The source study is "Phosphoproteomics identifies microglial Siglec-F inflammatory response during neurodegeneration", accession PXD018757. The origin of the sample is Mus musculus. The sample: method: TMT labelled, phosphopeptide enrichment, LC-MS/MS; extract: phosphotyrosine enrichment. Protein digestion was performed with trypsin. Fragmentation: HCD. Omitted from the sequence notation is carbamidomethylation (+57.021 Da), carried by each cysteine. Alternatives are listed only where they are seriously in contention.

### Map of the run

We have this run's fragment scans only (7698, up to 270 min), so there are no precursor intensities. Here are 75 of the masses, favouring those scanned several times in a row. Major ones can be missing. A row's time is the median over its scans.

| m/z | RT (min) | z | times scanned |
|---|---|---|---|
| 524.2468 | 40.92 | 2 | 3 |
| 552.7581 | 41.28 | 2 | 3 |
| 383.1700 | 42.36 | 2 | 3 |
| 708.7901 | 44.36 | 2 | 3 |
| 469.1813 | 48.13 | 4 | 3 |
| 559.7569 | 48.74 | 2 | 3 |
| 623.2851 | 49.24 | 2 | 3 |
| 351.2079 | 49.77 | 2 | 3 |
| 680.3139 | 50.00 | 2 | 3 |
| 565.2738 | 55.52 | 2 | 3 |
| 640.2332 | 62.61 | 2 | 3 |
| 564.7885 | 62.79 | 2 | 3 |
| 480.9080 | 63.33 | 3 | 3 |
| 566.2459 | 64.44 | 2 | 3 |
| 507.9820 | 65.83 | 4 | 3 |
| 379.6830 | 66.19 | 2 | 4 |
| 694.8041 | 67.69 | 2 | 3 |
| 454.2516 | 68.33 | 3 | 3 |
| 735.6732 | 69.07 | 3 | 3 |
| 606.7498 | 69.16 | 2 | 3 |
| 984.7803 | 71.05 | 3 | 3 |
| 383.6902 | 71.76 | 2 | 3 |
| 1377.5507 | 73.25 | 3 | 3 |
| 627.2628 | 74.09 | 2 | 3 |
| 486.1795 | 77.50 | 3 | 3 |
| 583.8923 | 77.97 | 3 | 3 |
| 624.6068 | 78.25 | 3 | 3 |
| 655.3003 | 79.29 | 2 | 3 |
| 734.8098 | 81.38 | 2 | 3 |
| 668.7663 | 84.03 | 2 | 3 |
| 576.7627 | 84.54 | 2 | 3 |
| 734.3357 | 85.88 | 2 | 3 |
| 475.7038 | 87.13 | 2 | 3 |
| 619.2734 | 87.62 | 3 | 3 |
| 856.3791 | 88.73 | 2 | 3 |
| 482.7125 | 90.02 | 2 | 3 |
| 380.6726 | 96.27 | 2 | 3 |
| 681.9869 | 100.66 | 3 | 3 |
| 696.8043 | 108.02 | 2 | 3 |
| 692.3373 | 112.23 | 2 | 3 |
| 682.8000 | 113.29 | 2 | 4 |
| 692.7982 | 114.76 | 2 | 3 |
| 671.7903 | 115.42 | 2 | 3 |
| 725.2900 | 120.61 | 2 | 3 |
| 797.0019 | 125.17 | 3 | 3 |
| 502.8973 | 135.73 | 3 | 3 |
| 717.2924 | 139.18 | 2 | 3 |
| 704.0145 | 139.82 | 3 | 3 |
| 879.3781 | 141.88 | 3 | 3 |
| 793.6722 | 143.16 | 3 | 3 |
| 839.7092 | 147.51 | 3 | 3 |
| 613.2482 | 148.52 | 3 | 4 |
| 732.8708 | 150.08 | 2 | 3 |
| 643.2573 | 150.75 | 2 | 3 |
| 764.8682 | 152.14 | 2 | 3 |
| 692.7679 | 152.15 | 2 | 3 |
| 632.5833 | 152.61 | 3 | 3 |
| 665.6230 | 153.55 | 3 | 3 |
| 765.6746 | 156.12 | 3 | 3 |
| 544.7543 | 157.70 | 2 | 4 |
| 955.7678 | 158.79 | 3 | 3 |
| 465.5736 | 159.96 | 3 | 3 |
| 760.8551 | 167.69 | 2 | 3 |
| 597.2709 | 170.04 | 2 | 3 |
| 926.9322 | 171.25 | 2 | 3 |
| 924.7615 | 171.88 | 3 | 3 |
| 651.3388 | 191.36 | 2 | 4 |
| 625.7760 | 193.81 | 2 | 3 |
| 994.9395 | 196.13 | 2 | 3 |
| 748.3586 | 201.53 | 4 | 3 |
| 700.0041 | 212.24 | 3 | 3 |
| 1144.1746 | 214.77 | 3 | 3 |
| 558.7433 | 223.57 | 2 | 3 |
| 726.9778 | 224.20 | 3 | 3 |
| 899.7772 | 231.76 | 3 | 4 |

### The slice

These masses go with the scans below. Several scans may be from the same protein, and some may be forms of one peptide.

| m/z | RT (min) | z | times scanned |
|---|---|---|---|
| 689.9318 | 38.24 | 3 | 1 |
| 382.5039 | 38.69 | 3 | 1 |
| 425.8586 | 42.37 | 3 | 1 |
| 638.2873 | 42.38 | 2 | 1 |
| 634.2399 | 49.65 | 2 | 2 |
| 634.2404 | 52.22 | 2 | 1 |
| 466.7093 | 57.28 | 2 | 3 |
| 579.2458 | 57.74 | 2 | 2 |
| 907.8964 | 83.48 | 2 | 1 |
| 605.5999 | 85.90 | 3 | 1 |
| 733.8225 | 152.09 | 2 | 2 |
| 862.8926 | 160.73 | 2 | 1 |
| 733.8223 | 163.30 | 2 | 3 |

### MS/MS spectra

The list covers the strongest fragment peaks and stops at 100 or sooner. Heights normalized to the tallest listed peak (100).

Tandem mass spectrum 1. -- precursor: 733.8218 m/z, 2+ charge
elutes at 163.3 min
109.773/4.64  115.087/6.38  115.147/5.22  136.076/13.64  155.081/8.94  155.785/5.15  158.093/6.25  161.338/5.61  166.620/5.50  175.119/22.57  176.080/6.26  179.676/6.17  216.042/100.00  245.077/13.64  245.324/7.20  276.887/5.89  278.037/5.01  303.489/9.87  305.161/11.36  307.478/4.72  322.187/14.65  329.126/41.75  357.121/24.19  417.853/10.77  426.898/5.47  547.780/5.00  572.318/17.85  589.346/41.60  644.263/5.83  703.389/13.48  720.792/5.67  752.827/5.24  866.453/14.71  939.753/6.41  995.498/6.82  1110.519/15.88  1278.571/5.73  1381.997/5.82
Assignments: 175.12 (y1), 322.19 (y2), 589.35 (y5), 703.39 (y6), 866.45 (y7), 995.50 (y8), 1110.52 (y9), 357.12 (b2), 158.09 (y1-NH3), 305.16 (y2-NH3), 572.32 (y5-NH3), 216.04 (a1), 329.13 (a2), 155.08 (internal-PG), 245.08 (internal-DE), 136.08 (Y immonium)
Proposed sequence: Y[Phospho]LDEYNPGIFR - secure, 99%
Protein: DmX-like protein 2 (Dmxl2, Q8BPN8)

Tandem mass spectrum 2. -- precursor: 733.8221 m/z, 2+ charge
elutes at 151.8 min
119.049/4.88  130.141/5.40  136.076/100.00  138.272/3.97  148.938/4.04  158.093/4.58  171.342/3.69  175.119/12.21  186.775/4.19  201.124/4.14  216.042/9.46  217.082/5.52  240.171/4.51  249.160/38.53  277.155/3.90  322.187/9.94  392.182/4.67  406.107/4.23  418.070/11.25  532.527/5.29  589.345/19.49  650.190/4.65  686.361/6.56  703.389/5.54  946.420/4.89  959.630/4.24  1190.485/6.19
The same precursor as scan 1, but 12 min earlier. A modification may sit on another residue here, which would move the fragments between the two sites. The peaks in common include that scan's y1, y2, y5 and y6.
Assignments: 175.12 (y1), 322.19 (y2), 589.35 (y5), 703.39 (y6), 946.42 (y7), 1190.49 (y9), 277.16 (b2), 392.18 (b3), 158.09 (y1-NH3), 686.36 (y6-NH3), 249.16 (a2), 136.08 (Y immonium), 216.04 (Y(ph) immonium)
Proposed sequence: YLDEY[Phospho]NPGIFR - secure, 99%
Protein: DmX-like protein 2 (Dmxl2, Q8BPN8)

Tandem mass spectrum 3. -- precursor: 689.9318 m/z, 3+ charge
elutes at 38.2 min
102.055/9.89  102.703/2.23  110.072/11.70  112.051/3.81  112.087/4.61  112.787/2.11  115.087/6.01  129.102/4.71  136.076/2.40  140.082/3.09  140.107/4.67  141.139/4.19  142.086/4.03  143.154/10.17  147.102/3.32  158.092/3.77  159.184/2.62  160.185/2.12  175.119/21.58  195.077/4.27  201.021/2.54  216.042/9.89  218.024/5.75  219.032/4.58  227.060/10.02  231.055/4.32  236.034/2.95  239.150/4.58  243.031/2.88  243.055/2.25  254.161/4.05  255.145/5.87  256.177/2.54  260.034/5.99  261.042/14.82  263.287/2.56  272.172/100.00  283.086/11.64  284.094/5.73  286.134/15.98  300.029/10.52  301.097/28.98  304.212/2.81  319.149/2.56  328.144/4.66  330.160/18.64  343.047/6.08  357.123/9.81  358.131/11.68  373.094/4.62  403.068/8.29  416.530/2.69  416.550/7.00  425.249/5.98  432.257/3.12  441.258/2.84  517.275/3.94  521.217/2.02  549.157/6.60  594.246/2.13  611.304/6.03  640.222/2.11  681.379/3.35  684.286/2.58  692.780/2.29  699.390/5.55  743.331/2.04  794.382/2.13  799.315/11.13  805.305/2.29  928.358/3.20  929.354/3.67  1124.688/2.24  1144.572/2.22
Assignments: 175.12 (y1), 272.17 (y2), 256.18 (b2), 441.26 (b4), 684.29 (b5), 799.32 (b6), 928.36 (b7), 158.09 (y1-NH3), 254.16 (y2-H2O), 255.15 (y2-NH3), 743.33 (y7-CH4SO), 239.15 (b2-NH3), 102.06 (E immonium), 112.09 (R-NH3 immonium), 136.08 (Y immonium), 216.04 (Y(ph) immonium), 929.35 (b7 iso1)
Proposed sequence: VRGQY[Phospho]DEM[Oxidation]GESM[Oxidation]ADDPR - probable, 90%
Protein: Protein piccolo (Pclo, Q9QYX7)

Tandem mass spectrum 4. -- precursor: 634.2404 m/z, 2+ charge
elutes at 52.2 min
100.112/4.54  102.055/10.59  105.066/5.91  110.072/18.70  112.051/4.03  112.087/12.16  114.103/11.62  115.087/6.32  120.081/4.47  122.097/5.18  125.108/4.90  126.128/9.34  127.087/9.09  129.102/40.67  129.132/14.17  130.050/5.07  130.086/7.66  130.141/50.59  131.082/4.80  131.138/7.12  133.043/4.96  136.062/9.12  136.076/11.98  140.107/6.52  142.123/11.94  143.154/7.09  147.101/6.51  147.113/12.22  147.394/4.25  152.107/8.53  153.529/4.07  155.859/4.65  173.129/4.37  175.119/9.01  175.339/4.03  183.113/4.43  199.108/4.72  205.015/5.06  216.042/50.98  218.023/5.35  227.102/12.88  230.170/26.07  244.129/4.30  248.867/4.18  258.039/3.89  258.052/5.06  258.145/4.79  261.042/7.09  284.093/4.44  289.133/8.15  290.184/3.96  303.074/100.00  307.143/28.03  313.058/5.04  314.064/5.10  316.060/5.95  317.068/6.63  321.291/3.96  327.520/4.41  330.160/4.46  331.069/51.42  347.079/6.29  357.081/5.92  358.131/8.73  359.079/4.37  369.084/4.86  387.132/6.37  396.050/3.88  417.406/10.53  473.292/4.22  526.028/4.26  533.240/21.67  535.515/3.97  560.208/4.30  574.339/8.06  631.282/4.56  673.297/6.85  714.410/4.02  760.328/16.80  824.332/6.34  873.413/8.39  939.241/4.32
Assignments: 147.11 (y1), 307.14 (y2), 533.24 (y4), 824.33 (y7), 331.07 (b2), 129.10 (y1-H2O), 130.09 (y1-NH3), 289.13 (y2-H2O), 673.30 (y6-CH4SO), 760.33 (y7-CH4SO), 873.41 (y8-CH4SO), 313.06 (b2-H2O), 303.07 (a2), 258.15 (internal-LSG), 387.13 (internal-PEC), 102.06 (E immonium), 133.04 (C(cam) immonium), 136.08 (Y immonium), 216.04 (Y(ph) immonium)
Proposed sequence: SY[Phospho]LSGM[Oxidation]PECK - probable, 95%
Protein: AP-2 complex subunit mu (Ap2m1, P84091)

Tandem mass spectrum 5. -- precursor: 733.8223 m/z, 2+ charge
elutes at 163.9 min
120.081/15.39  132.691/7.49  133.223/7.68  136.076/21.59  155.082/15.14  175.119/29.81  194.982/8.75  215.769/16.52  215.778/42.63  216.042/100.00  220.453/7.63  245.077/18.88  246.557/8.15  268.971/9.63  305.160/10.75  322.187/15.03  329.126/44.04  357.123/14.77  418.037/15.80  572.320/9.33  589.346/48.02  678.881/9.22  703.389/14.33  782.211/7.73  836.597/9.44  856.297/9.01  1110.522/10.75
Same precursor as scan 2, but 12 min later. A modification may sit on another residue here, which would move the fragments between the two sites. Recurring here: scan 2's y1, y2, y5 and y6.
Assignments: 175.12 (y1), 322.19 (y2), 589.35 (y5), 703.39 (y6), 1110.52 (y9), 357.12 (b2), 305.16 (y2-NH3), 572.32 (y5-NH3), 216.04 (a1), 329.13 (a2), 155.08 (internal-PG), 245.08 (internal-DE), 120.08 (F immonium), 136.08 (Y immonium)
Proposed sequence: Y[Phospho]LDEYNPGIFR - secure, 99%
Protein: DmX-like protein 2 (Dmxl2, Q8BPN8)

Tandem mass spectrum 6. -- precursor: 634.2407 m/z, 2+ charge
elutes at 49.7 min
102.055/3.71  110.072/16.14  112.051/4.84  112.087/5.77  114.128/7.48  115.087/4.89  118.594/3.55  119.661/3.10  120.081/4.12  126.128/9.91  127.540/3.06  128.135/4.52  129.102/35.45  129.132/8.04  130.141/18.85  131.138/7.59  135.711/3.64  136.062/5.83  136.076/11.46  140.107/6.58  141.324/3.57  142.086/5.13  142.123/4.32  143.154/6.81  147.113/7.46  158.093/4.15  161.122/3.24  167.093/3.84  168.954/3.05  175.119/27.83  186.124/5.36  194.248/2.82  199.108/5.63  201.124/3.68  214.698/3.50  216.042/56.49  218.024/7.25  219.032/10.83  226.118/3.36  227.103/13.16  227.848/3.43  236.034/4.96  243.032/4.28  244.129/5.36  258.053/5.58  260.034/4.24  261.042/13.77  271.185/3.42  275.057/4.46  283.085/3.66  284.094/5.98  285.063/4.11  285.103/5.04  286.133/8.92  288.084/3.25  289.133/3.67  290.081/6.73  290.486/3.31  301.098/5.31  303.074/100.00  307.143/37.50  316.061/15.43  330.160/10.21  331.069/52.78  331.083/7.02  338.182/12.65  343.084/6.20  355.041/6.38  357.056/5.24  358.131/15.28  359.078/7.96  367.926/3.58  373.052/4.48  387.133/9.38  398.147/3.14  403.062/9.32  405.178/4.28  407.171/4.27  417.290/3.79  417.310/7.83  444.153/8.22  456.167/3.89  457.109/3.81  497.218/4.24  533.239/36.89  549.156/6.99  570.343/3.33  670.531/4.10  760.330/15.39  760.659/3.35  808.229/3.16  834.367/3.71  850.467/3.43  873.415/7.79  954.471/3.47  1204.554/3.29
Same precursor as scan 4, but 3 min earlier. Recurring here: scan 4's b2, y1, y2 and y4.
Assignments: 147.11 (y1), 307.14 (y2), 533.24 (y4), 331.07 (b2), 444.15 (b3), 129.10 (y1-H2O), 289.13 (y2-H2O), 760.33 (y7-CH4SO), 873.42 (y8-CH4SO), 303.07 (a2), 387.13 (internal-PEC), 405.18 (internal-LSGM[Oxidation]), 102.06 (E immonium), 136.08 (Y immonium), 216.04 (Y(ph) immonium)
Proposed sequence: SY[Phospho]LSGM[Oxidation]PECK - probable, 85%; or S[Phospho]YLSGM[Oxidation]PECK - outside chance, 10%
These differ only in where the modification sits.
Protein: AP-2 complex subunit mu (Ap2m1, P84091)

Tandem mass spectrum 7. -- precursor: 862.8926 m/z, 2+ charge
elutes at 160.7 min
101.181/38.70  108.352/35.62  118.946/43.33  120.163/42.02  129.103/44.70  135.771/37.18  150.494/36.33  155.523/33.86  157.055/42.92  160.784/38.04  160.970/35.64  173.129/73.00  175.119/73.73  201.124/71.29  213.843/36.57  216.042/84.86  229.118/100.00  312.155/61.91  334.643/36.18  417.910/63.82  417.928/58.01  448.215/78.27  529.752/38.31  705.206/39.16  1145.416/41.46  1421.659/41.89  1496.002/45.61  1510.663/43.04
Assignments: -
Proposed sequence: not identified

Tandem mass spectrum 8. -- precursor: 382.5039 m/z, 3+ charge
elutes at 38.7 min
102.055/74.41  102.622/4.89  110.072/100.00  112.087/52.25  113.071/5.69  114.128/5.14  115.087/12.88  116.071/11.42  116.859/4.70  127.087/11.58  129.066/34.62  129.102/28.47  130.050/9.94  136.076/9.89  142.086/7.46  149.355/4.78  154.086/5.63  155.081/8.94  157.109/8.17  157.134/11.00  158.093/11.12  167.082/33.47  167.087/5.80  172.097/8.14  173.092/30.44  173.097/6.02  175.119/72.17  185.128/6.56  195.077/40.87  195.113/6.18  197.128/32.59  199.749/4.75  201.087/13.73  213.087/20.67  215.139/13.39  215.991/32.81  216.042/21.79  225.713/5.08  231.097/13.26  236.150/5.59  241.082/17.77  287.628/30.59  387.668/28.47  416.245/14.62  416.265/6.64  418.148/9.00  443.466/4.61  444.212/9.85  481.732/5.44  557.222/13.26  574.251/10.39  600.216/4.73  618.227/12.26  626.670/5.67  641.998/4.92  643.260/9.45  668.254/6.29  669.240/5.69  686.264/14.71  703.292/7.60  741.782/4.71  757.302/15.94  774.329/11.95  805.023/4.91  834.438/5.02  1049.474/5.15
Assignments: 175.12 (y1), 574.25 (y3), 287.63 (y3^2), 703.29 (y4), 774.33 (y5), 387.67 (y5^2), 444.21 (y6^2), 157.11 (y1-H2O), 158.09 (y1-NH3), 557.22 (y3-NH3), 686.26 (y4-NH3), 757.30 (y5-NH3), 241.08 (b2-H2O), 102.06 (a1), 231.10 (a2), 600.22 (internal-AEY[Phospho]R), 112.09 (R-NH3 immonium), 136.08 (Y immonium), 216.04 (Y(ph) immonium)
Proposed sequence: EEIAEY[Phospho]RR - secure, 99%
Protein: Neurofilament medium polypeptide (Nefm, P08553)

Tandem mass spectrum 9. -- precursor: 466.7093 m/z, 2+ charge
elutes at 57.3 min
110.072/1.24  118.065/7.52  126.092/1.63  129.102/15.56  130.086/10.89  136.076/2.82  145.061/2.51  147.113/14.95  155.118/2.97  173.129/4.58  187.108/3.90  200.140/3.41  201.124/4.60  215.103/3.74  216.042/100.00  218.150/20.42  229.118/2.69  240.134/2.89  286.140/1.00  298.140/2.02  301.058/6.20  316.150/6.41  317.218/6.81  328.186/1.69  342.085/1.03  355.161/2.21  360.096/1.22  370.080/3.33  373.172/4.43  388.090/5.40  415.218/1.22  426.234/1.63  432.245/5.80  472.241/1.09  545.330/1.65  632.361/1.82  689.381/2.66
Assignments: 147.11 (y1), 218.15 (y2), 317.22 (y3), 432.25 (y4), 545.33 (y5), 632.36 (y6), 689.38 (y7), 301.06 (b2), 388.09 (b3), 129.10 (y1-H2O), 130.09 (y1-NH3), 200.14 (y2-H2O), 201.12 (y2-NH3), 415.22 (y4-NH3), 370.08 (b3-H2O), 216.04 (a1), 360.10 (a3), 145.06 (internal-GS), 187.11 (internal-DV-CO), 215.10 (internal-DV), 229.12 (internal-LD), 286.14 (internal-DVA), 298.14 (internal-SLD-H2O), 316.15 (internal-SLD), 328.19 (internal-LDV), 373.17 (internal-GSLD), 136.08 (Y immonium)
Proposed sequence: Y[Phospho]GSLDVAK - secure, 99%
Protein: Ankyrin-2 (Ank2, Q8C8R3)

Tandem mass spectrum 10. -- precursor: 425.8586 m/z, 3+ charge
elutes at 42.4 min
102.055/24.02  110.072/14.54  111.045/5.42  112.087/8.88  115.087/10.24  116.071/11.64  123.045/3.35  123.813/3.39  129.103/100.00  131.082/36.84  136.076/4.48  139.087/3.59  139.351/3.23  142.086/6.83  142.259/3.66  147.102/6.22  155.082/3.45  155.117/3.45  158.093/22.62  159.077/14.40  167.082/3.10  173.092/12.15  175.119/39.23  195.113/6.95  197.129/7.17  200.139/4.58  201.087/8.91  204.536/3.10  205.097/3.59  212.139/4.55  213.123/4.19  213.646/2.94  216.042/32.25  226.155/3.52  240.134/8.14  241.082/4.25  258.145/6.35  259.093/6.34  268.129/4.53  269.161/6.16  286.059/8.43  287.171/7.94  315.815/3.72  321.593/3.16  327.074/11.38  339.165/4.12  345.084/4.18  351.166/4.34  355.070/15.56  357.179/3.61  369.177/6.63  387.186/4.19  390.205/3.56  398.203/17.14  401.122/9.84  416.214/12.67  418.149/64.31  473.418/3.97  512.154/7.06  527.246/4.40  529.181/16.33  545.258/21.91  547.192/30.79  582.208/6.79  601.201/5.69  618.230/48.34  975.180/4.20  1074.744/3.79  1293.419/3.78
Assignments: 175.12 (y1), 418.15 (y2), 547.19 (y3), 618.23 (y4), 159.08 (b2), 287.17 (b3), 416.21 (b4), 545.26 (b5), 158.09 (y1-NH3), 401.12 (y2-NH3), 529.18 (y3-H2O), 601.20 (y4-NH3), 269.16 (b3-H2O), 398.20 (b4-H2O), 527.25 (b5-H2O), 131.08 (a2), 173.09 (internal-AE-CO), 200.14 (internal-AK), 201.09 (internal-AE), 240.13 (internal-KE-H2O), 241.08 (internal-EE-H2O), 258.15 (internal-KE), 259.09 (internal-EE), 369.18 (internal-KEE-H2O), 387.19 (internal-KEE), 102.06 (E immonium), 112.09 (R-NH3 immonium), 136.08 (Y immonium), 216.04 (Y(ph) immonium)
Proposed sequence: SAKEEIAEY[Phospho]R - secure, 99%
Protein: Neurofilament medium polypeptide (Nefm, P08553)

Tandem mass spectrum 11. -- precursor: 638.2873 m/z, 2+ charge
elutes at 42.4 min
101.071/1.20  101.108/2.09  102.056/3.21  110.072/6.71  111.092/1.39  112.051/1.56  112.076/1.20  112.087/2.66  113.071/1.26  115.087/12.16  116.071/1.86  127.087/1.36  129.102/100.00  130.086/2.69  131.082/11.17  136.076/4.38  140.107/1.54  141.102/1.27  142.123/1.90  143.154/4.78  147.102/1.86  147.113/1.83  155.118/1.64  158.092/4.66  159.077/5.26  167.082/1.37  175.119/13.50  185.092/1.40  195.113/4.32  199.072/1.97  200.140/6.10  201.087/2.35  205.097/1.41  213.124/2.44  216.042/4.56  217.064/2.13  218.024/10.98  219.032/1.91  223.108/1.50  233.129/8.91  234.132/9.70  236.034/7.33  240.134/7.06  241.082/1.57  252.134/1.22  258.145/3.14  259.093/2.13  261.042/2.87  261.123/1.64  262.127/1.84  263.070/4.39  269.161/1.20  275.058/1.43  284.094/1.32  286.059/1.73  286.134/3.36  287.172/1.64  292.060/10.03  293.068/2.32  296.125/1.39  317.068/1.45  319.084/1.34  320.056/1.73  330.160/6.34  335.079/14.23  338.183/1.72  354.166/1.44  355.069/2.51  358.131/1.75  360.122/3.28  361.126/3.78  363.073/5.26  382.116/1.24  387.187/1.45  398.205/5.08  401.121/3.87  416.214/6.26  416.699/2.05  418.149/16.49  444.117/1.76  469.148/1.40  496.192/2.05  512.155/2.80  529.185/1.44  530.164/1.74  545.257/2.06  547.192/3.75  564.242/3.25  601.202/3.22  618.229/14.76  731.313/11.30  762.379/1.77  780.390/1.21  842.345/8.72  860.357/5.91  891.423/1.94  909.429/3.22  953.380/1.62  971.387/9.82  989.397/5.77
The same neutral mass as scan 10, at another charge and at about the same time. Recurring here: scan 10's b2, b3, b4, b5, y1, y2, y3 and y4.
Assignments: 175.12 (y1), 418.15 (y2), 547.19 (y3), 618.23 (y4), 731.31 (y5), 860.36 (y6), 989.40 (y7), 159.08 (b2), 287.17 (b3), 416.21 (b4), 545.26 (b5), 158.09 (y1-NH3), 401.12 (y2-NH3), 529.19 (y3-H2O), 530.16 (y3-NH3), 601.20 (y4-NH3), 842.35 (y6-H2O), 971.39 (y7-H2O), 269.16 (b3-H2O), 398.21 (b4-H2O), 131.08 (a2), 387.19 (internal-KEE), 444.12 (internal-AEY[Phospho]), 101.11 (K immonium), 102.06 (E immonium), 112.09 (R-NH3 immonium), 136.08 (Y immonium), 216.04 (Y(ph) immonium)
Proposed sequence: SAKEEIAEY[Phospho]R - secure, 99%
Protein: Neurofilament medium polypeptide (Nefm, P08553)

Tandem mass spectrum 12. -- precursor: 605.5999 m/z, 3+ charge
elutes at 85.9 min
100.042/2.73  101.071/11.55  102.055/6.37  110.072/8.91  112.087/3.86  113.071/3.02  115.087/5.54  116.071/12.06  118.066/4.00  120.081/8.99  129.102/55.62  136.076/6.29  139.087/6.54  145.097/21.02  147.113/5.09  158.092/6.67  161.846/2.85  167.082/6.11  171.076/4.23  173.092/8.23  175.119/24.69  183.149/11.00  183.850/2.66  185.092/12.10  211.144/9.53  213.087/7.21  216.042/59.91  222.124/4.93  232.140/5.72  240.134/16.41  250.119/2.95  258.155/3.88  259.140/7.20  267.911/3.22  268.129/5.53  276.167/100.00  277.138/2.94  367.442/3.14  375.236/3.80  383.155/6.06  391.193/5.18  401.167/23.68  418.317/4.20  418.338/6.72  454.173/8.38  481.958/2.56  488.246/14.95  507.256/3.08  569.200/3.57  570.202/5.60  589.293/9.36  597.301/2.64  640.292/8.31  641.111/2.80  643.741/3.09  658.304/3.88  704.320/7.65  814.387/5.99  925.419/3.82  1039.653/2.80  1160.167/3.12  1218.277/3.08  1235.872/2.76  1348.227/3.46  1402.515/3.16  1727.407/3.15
Assignments: 175.12 (y1), 276.17 (y2), 391.19 (y3), 488.25 (y4), 589.29 (y5), 704.32 (y6), 658.30 (b6), 158.09 (y1-NH3), 258.16 (y2-H2O), 259.14 (y2-NH3), 240.13 (b2-H2O), 640.29 (b6-H2O), 102.06 (a1), 401.17 (internal-PSTD), 454.17 (internal-PLY[Phospho]), 569.20 (internal-DPLY[Phospho]), 112.09 (R-NH3 immonium), 136.08 (Y immonium), 216.04 (Y(ph) immonium)
Proposed sequence: EKPSTDPLY[Phospho]DTPDTR - secure, 98%
Protein: Ras and Rab interactor 1 (Rin1, Q921Q7)

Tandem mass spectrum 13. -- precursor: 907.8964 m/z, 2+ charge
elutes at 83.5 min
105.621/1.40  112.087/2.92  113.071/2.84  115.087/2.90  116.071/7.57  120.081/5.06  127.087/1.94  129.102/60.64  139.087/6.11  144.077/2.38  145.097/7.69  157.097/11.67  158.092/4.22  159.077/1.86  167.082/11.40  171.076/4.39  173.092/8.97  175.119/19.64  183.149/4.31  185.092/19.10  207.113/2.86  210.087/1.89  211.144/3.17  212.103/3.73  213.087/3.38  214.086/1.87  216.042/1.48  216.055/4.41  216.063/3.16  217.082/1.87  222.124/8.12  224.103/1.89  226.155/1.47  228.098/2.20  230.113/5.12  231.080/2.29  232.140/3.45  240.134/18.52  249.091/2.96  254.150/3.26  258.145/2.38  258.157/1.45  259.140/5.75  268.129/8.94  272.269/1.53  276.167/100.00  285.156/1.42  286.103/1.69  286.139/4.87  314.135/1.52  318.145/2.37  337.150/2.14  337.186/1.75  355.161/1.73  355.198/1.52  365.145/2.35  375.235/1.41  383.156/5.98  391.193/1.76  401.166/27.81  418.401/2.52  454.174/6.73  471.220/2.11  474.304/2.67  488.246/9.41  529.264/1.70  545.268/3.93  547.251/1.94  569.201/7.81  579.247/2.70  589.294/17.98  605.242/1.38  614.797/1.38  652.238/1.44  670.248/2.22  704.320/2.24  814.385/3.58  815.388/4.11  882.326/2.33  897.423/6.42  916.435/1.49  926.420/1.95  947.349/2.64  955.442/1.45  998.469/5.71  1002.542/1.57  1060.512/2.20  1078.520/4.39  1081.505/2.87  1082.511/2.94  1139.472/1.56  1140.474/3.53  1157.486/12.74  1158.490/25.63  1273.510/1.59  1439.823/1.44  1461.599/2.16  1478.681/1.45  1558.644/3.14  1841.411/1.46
The same neutral mass as scan 12, in a different charge state, but 2 min earlier. The peaks in common include that scan's y1, y2, y3, y4, y5 and y6.
Assignments: 175.12 (y1), 276.17 (y2), 391.19 (y3), 488.25 (y4), 589.29 (y5), 704.32 (y6), 947.35 (y7), 1157.49 (y9), 579.25 (y9^2), 258.15 (b2), 355.20 (b3), 158.09 (y1-NH3), 258.16 (y2-H2O), 259.14 (y2-NH3), 471.22 (y4-NH3), 1139.47 (y9-H2O), 240.13 (b2-H2O), 337.19 (b3-H2O), 605.24 (b10-NH3^2), 268.13 (internal-PST-H2O), 286.14 (internal-PST), 314.14 (internal-TDP), 401.17 (internal-PSTD), 454.17 (internal-PLY[Phospho]), 569.20 (internal-DPLY[Phospho]), 670.25 (internal-PLY[Phospho]DT), 112.09 (R-NH3 immonium), 216.04 (Y(ph) immonium)
Proposed sequence: EKPSTDPLY[Phospho]DTPDTR - secure, 99%
Protein: Ras and Rab interactor 1 (Rin1, Q921Q7)

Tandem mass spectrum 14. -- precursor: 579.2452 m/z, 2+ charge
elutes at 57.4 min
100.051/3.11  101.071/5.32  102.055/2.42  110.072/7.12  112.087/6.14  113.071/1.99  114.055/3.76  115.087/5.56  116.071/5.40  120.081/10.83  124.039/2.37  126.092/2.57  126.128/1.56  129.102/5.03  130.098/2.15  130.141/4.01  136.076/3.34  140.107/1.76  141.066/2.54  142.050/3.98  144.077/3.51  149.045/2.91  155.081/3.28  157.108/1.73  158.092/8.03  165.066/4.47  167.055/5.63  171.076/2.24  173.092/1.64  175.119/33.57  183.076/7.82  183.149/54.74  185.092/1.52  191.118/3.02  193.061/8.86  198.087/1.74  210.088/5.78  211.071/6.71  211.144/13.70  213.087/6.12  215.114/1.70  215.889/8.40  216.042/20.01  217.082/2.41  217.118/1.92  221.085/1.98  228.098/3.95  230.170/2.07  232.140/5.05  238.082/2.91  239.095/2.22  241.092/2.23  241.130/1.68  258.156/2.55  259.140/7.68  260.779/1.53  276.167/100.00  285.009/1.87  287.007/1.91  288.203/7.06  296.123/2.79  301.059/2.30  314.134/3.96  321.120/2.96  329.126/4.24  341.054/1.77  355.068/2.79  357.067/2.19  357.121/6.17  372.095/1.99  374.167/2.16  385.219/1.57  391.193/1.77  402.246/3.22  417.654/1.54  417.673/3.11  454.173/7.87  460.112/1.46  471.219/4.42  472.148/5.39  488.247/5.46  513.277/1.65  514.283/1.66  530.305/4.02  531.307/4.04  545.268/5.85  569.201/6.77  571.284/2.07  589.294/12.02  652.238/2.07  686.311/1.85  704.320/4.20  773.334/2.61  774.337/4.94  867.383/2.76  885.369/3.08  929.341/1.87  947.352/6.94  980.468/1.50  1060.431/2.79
Against scan 12, this peptide measures about 657.30 Da lighter. Shared peaks include that scan's y1, y2, y3, y4, y5 and y6.
Assignments: 175.12 (y1), 276.17 (y2), 391.19 (y3), 488.25 (y4), 589.29 (y5), 704.32 (y6), 947.35 (y7), 1060.43 (y8), 211.14 (b2), 454.17 (b3), 569.20 (b4), 157.11 (y1-H2O), 158.09 (y1-NH3), 258.16 (y2-H2O), 259.14 (y2-NH3), 374.17 (y3-NH3), 471.22 (y4-NH3), 571.28 (y5-H2O), 686.31 (y6-H2O), 929.34 (y7-H2O), 652.24 (b5-H2O), 183.15 (a2), 185.09 (internal-PD-CO), 213.09 (internal-PD), 217.08 (internal-DT), 296.12 (internal-DTP-H2O), 314.13 (internal-DTP), 329.13 (internal-LY[Phospho]-CO), 357.12 (internal-LY[Phospho]), 460.11 (internal-Y[Phospho]DT), 472.15 (internal-LY[Phospho]D), 112.09 (R-NH3 immonium), 136.08 (Y immonium), 216.04 (Y(ph) immonium)
Proposed sequence: PLY[Phospho]DTPDTR - secure, 99%
Protein: Ras and Rab interactor 1 (Rin1, Q921Q7)

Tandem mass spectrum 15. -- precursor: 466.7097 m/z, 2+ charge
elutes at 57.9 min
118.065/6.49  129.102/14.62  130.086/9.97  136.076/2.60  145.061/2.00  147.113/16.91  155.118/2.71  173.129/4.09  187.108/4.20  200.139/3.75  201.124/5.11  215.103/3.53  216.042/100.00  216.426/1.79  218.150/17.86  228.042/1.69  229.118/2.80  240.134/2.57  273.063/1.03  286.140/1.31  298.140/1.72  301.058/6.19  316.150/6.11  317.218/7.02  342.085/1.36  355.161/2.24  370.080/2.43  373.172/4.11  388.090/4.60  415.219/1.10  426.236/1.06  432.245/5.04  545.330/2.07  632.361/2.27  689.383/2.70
The same precursor as scan 9. Shared peaks include scan 9's b3, y1, y2, y3, y4, y5, y6 and y7.
Assignments: 147.11 (y1), 218.15 (y2), 317.22 (y3), 432.25 (y4), 545.33 (y5), 632.36 (y6), 689.38 (y7), 301.06 (b2), 388.09 (b3), 129.10 (y1-H2O), 130.09 (y1-NH3), 200.14 (y2-H2O), 201.12 (y2-NH3), 415.22 (y4-NH3), 370.08 (b3-H2O), 216.04 (a1), 273.06 (a2), 145.06 (internal-GS), 187.11 (internal-DV-CO), 215.10 (internal-DV), 229.12 (internal-LD), 286.14 (internal-DVA), 298.14 (internal-SLD-H2O), 316.15 (internal-SLD), 373.17 (internal-GSLD), 136.08 (Y immonium)
Proposed sequence: Y[Phospho]GSLDVAK - secure, 99%
Protein: Ankyrin-2 (Ank2, Q8C8R3)

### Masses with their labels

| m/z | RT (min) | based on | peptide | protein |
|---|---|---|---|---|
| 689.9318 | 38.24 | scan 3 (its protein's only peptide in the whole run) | VRGQY[Phospho]DEM[Oxidation]GESM[Oxidation]ADDPR | Pclo (rests on one peptide) |
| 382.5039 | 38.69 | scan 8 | EEIAEY[Phospho]RR | Nefm |
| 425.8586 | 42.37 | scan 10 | SAKEEIAEY[Phospho]R | Nefm |
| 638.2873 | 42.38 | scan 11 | SAKEEIAEY[Phospho]R | Nefm |
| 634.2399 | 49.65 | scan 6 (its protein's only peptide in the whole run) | SY[Phospho]LSGM[Oxidation]PECK (site uncertain) | Ap2m1 (rests on one peptide) |
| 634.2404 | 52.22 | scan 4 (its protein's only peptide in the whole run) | SY[Phospho]LSGM[Oxidation]PECK | Ap2m1 (rests on one peptide) |
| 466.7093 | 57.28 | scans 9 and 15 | Y[Phospho]GSLDVAK | Ank2 |
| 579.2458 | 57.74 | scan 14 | PLY[Phospho]DTPDTR | Rin1 |
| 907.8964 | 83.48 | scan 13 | EKPSTDPLY[Phospho]DTPDTR | Rin1 |
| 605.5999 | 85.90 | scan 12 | EKPSTDPLY[Phospho]DTPDTR | Rin1 |
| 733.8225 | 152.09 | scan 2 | YLDEY[Phospho]NPGIFR | Dmxl2 |
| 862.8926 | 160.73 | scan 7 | unassigned | - |
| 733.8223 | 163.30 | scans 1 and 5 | Y[Phospho]LDEYNPGIFR | Dmxl2 |

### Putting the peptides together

- Scans 8, 10 and 11: 2 peptides of Neurofilament medium polypeptide (Nefm, P08553). These scans cover residues 310-320 of its 848 residues.
- Scans 12, 13 and 14: 2 peptides of Ras and Rab interactor 1 (Rin1, Q921Q7). These scans cover residues 27-41 of its 763 residues.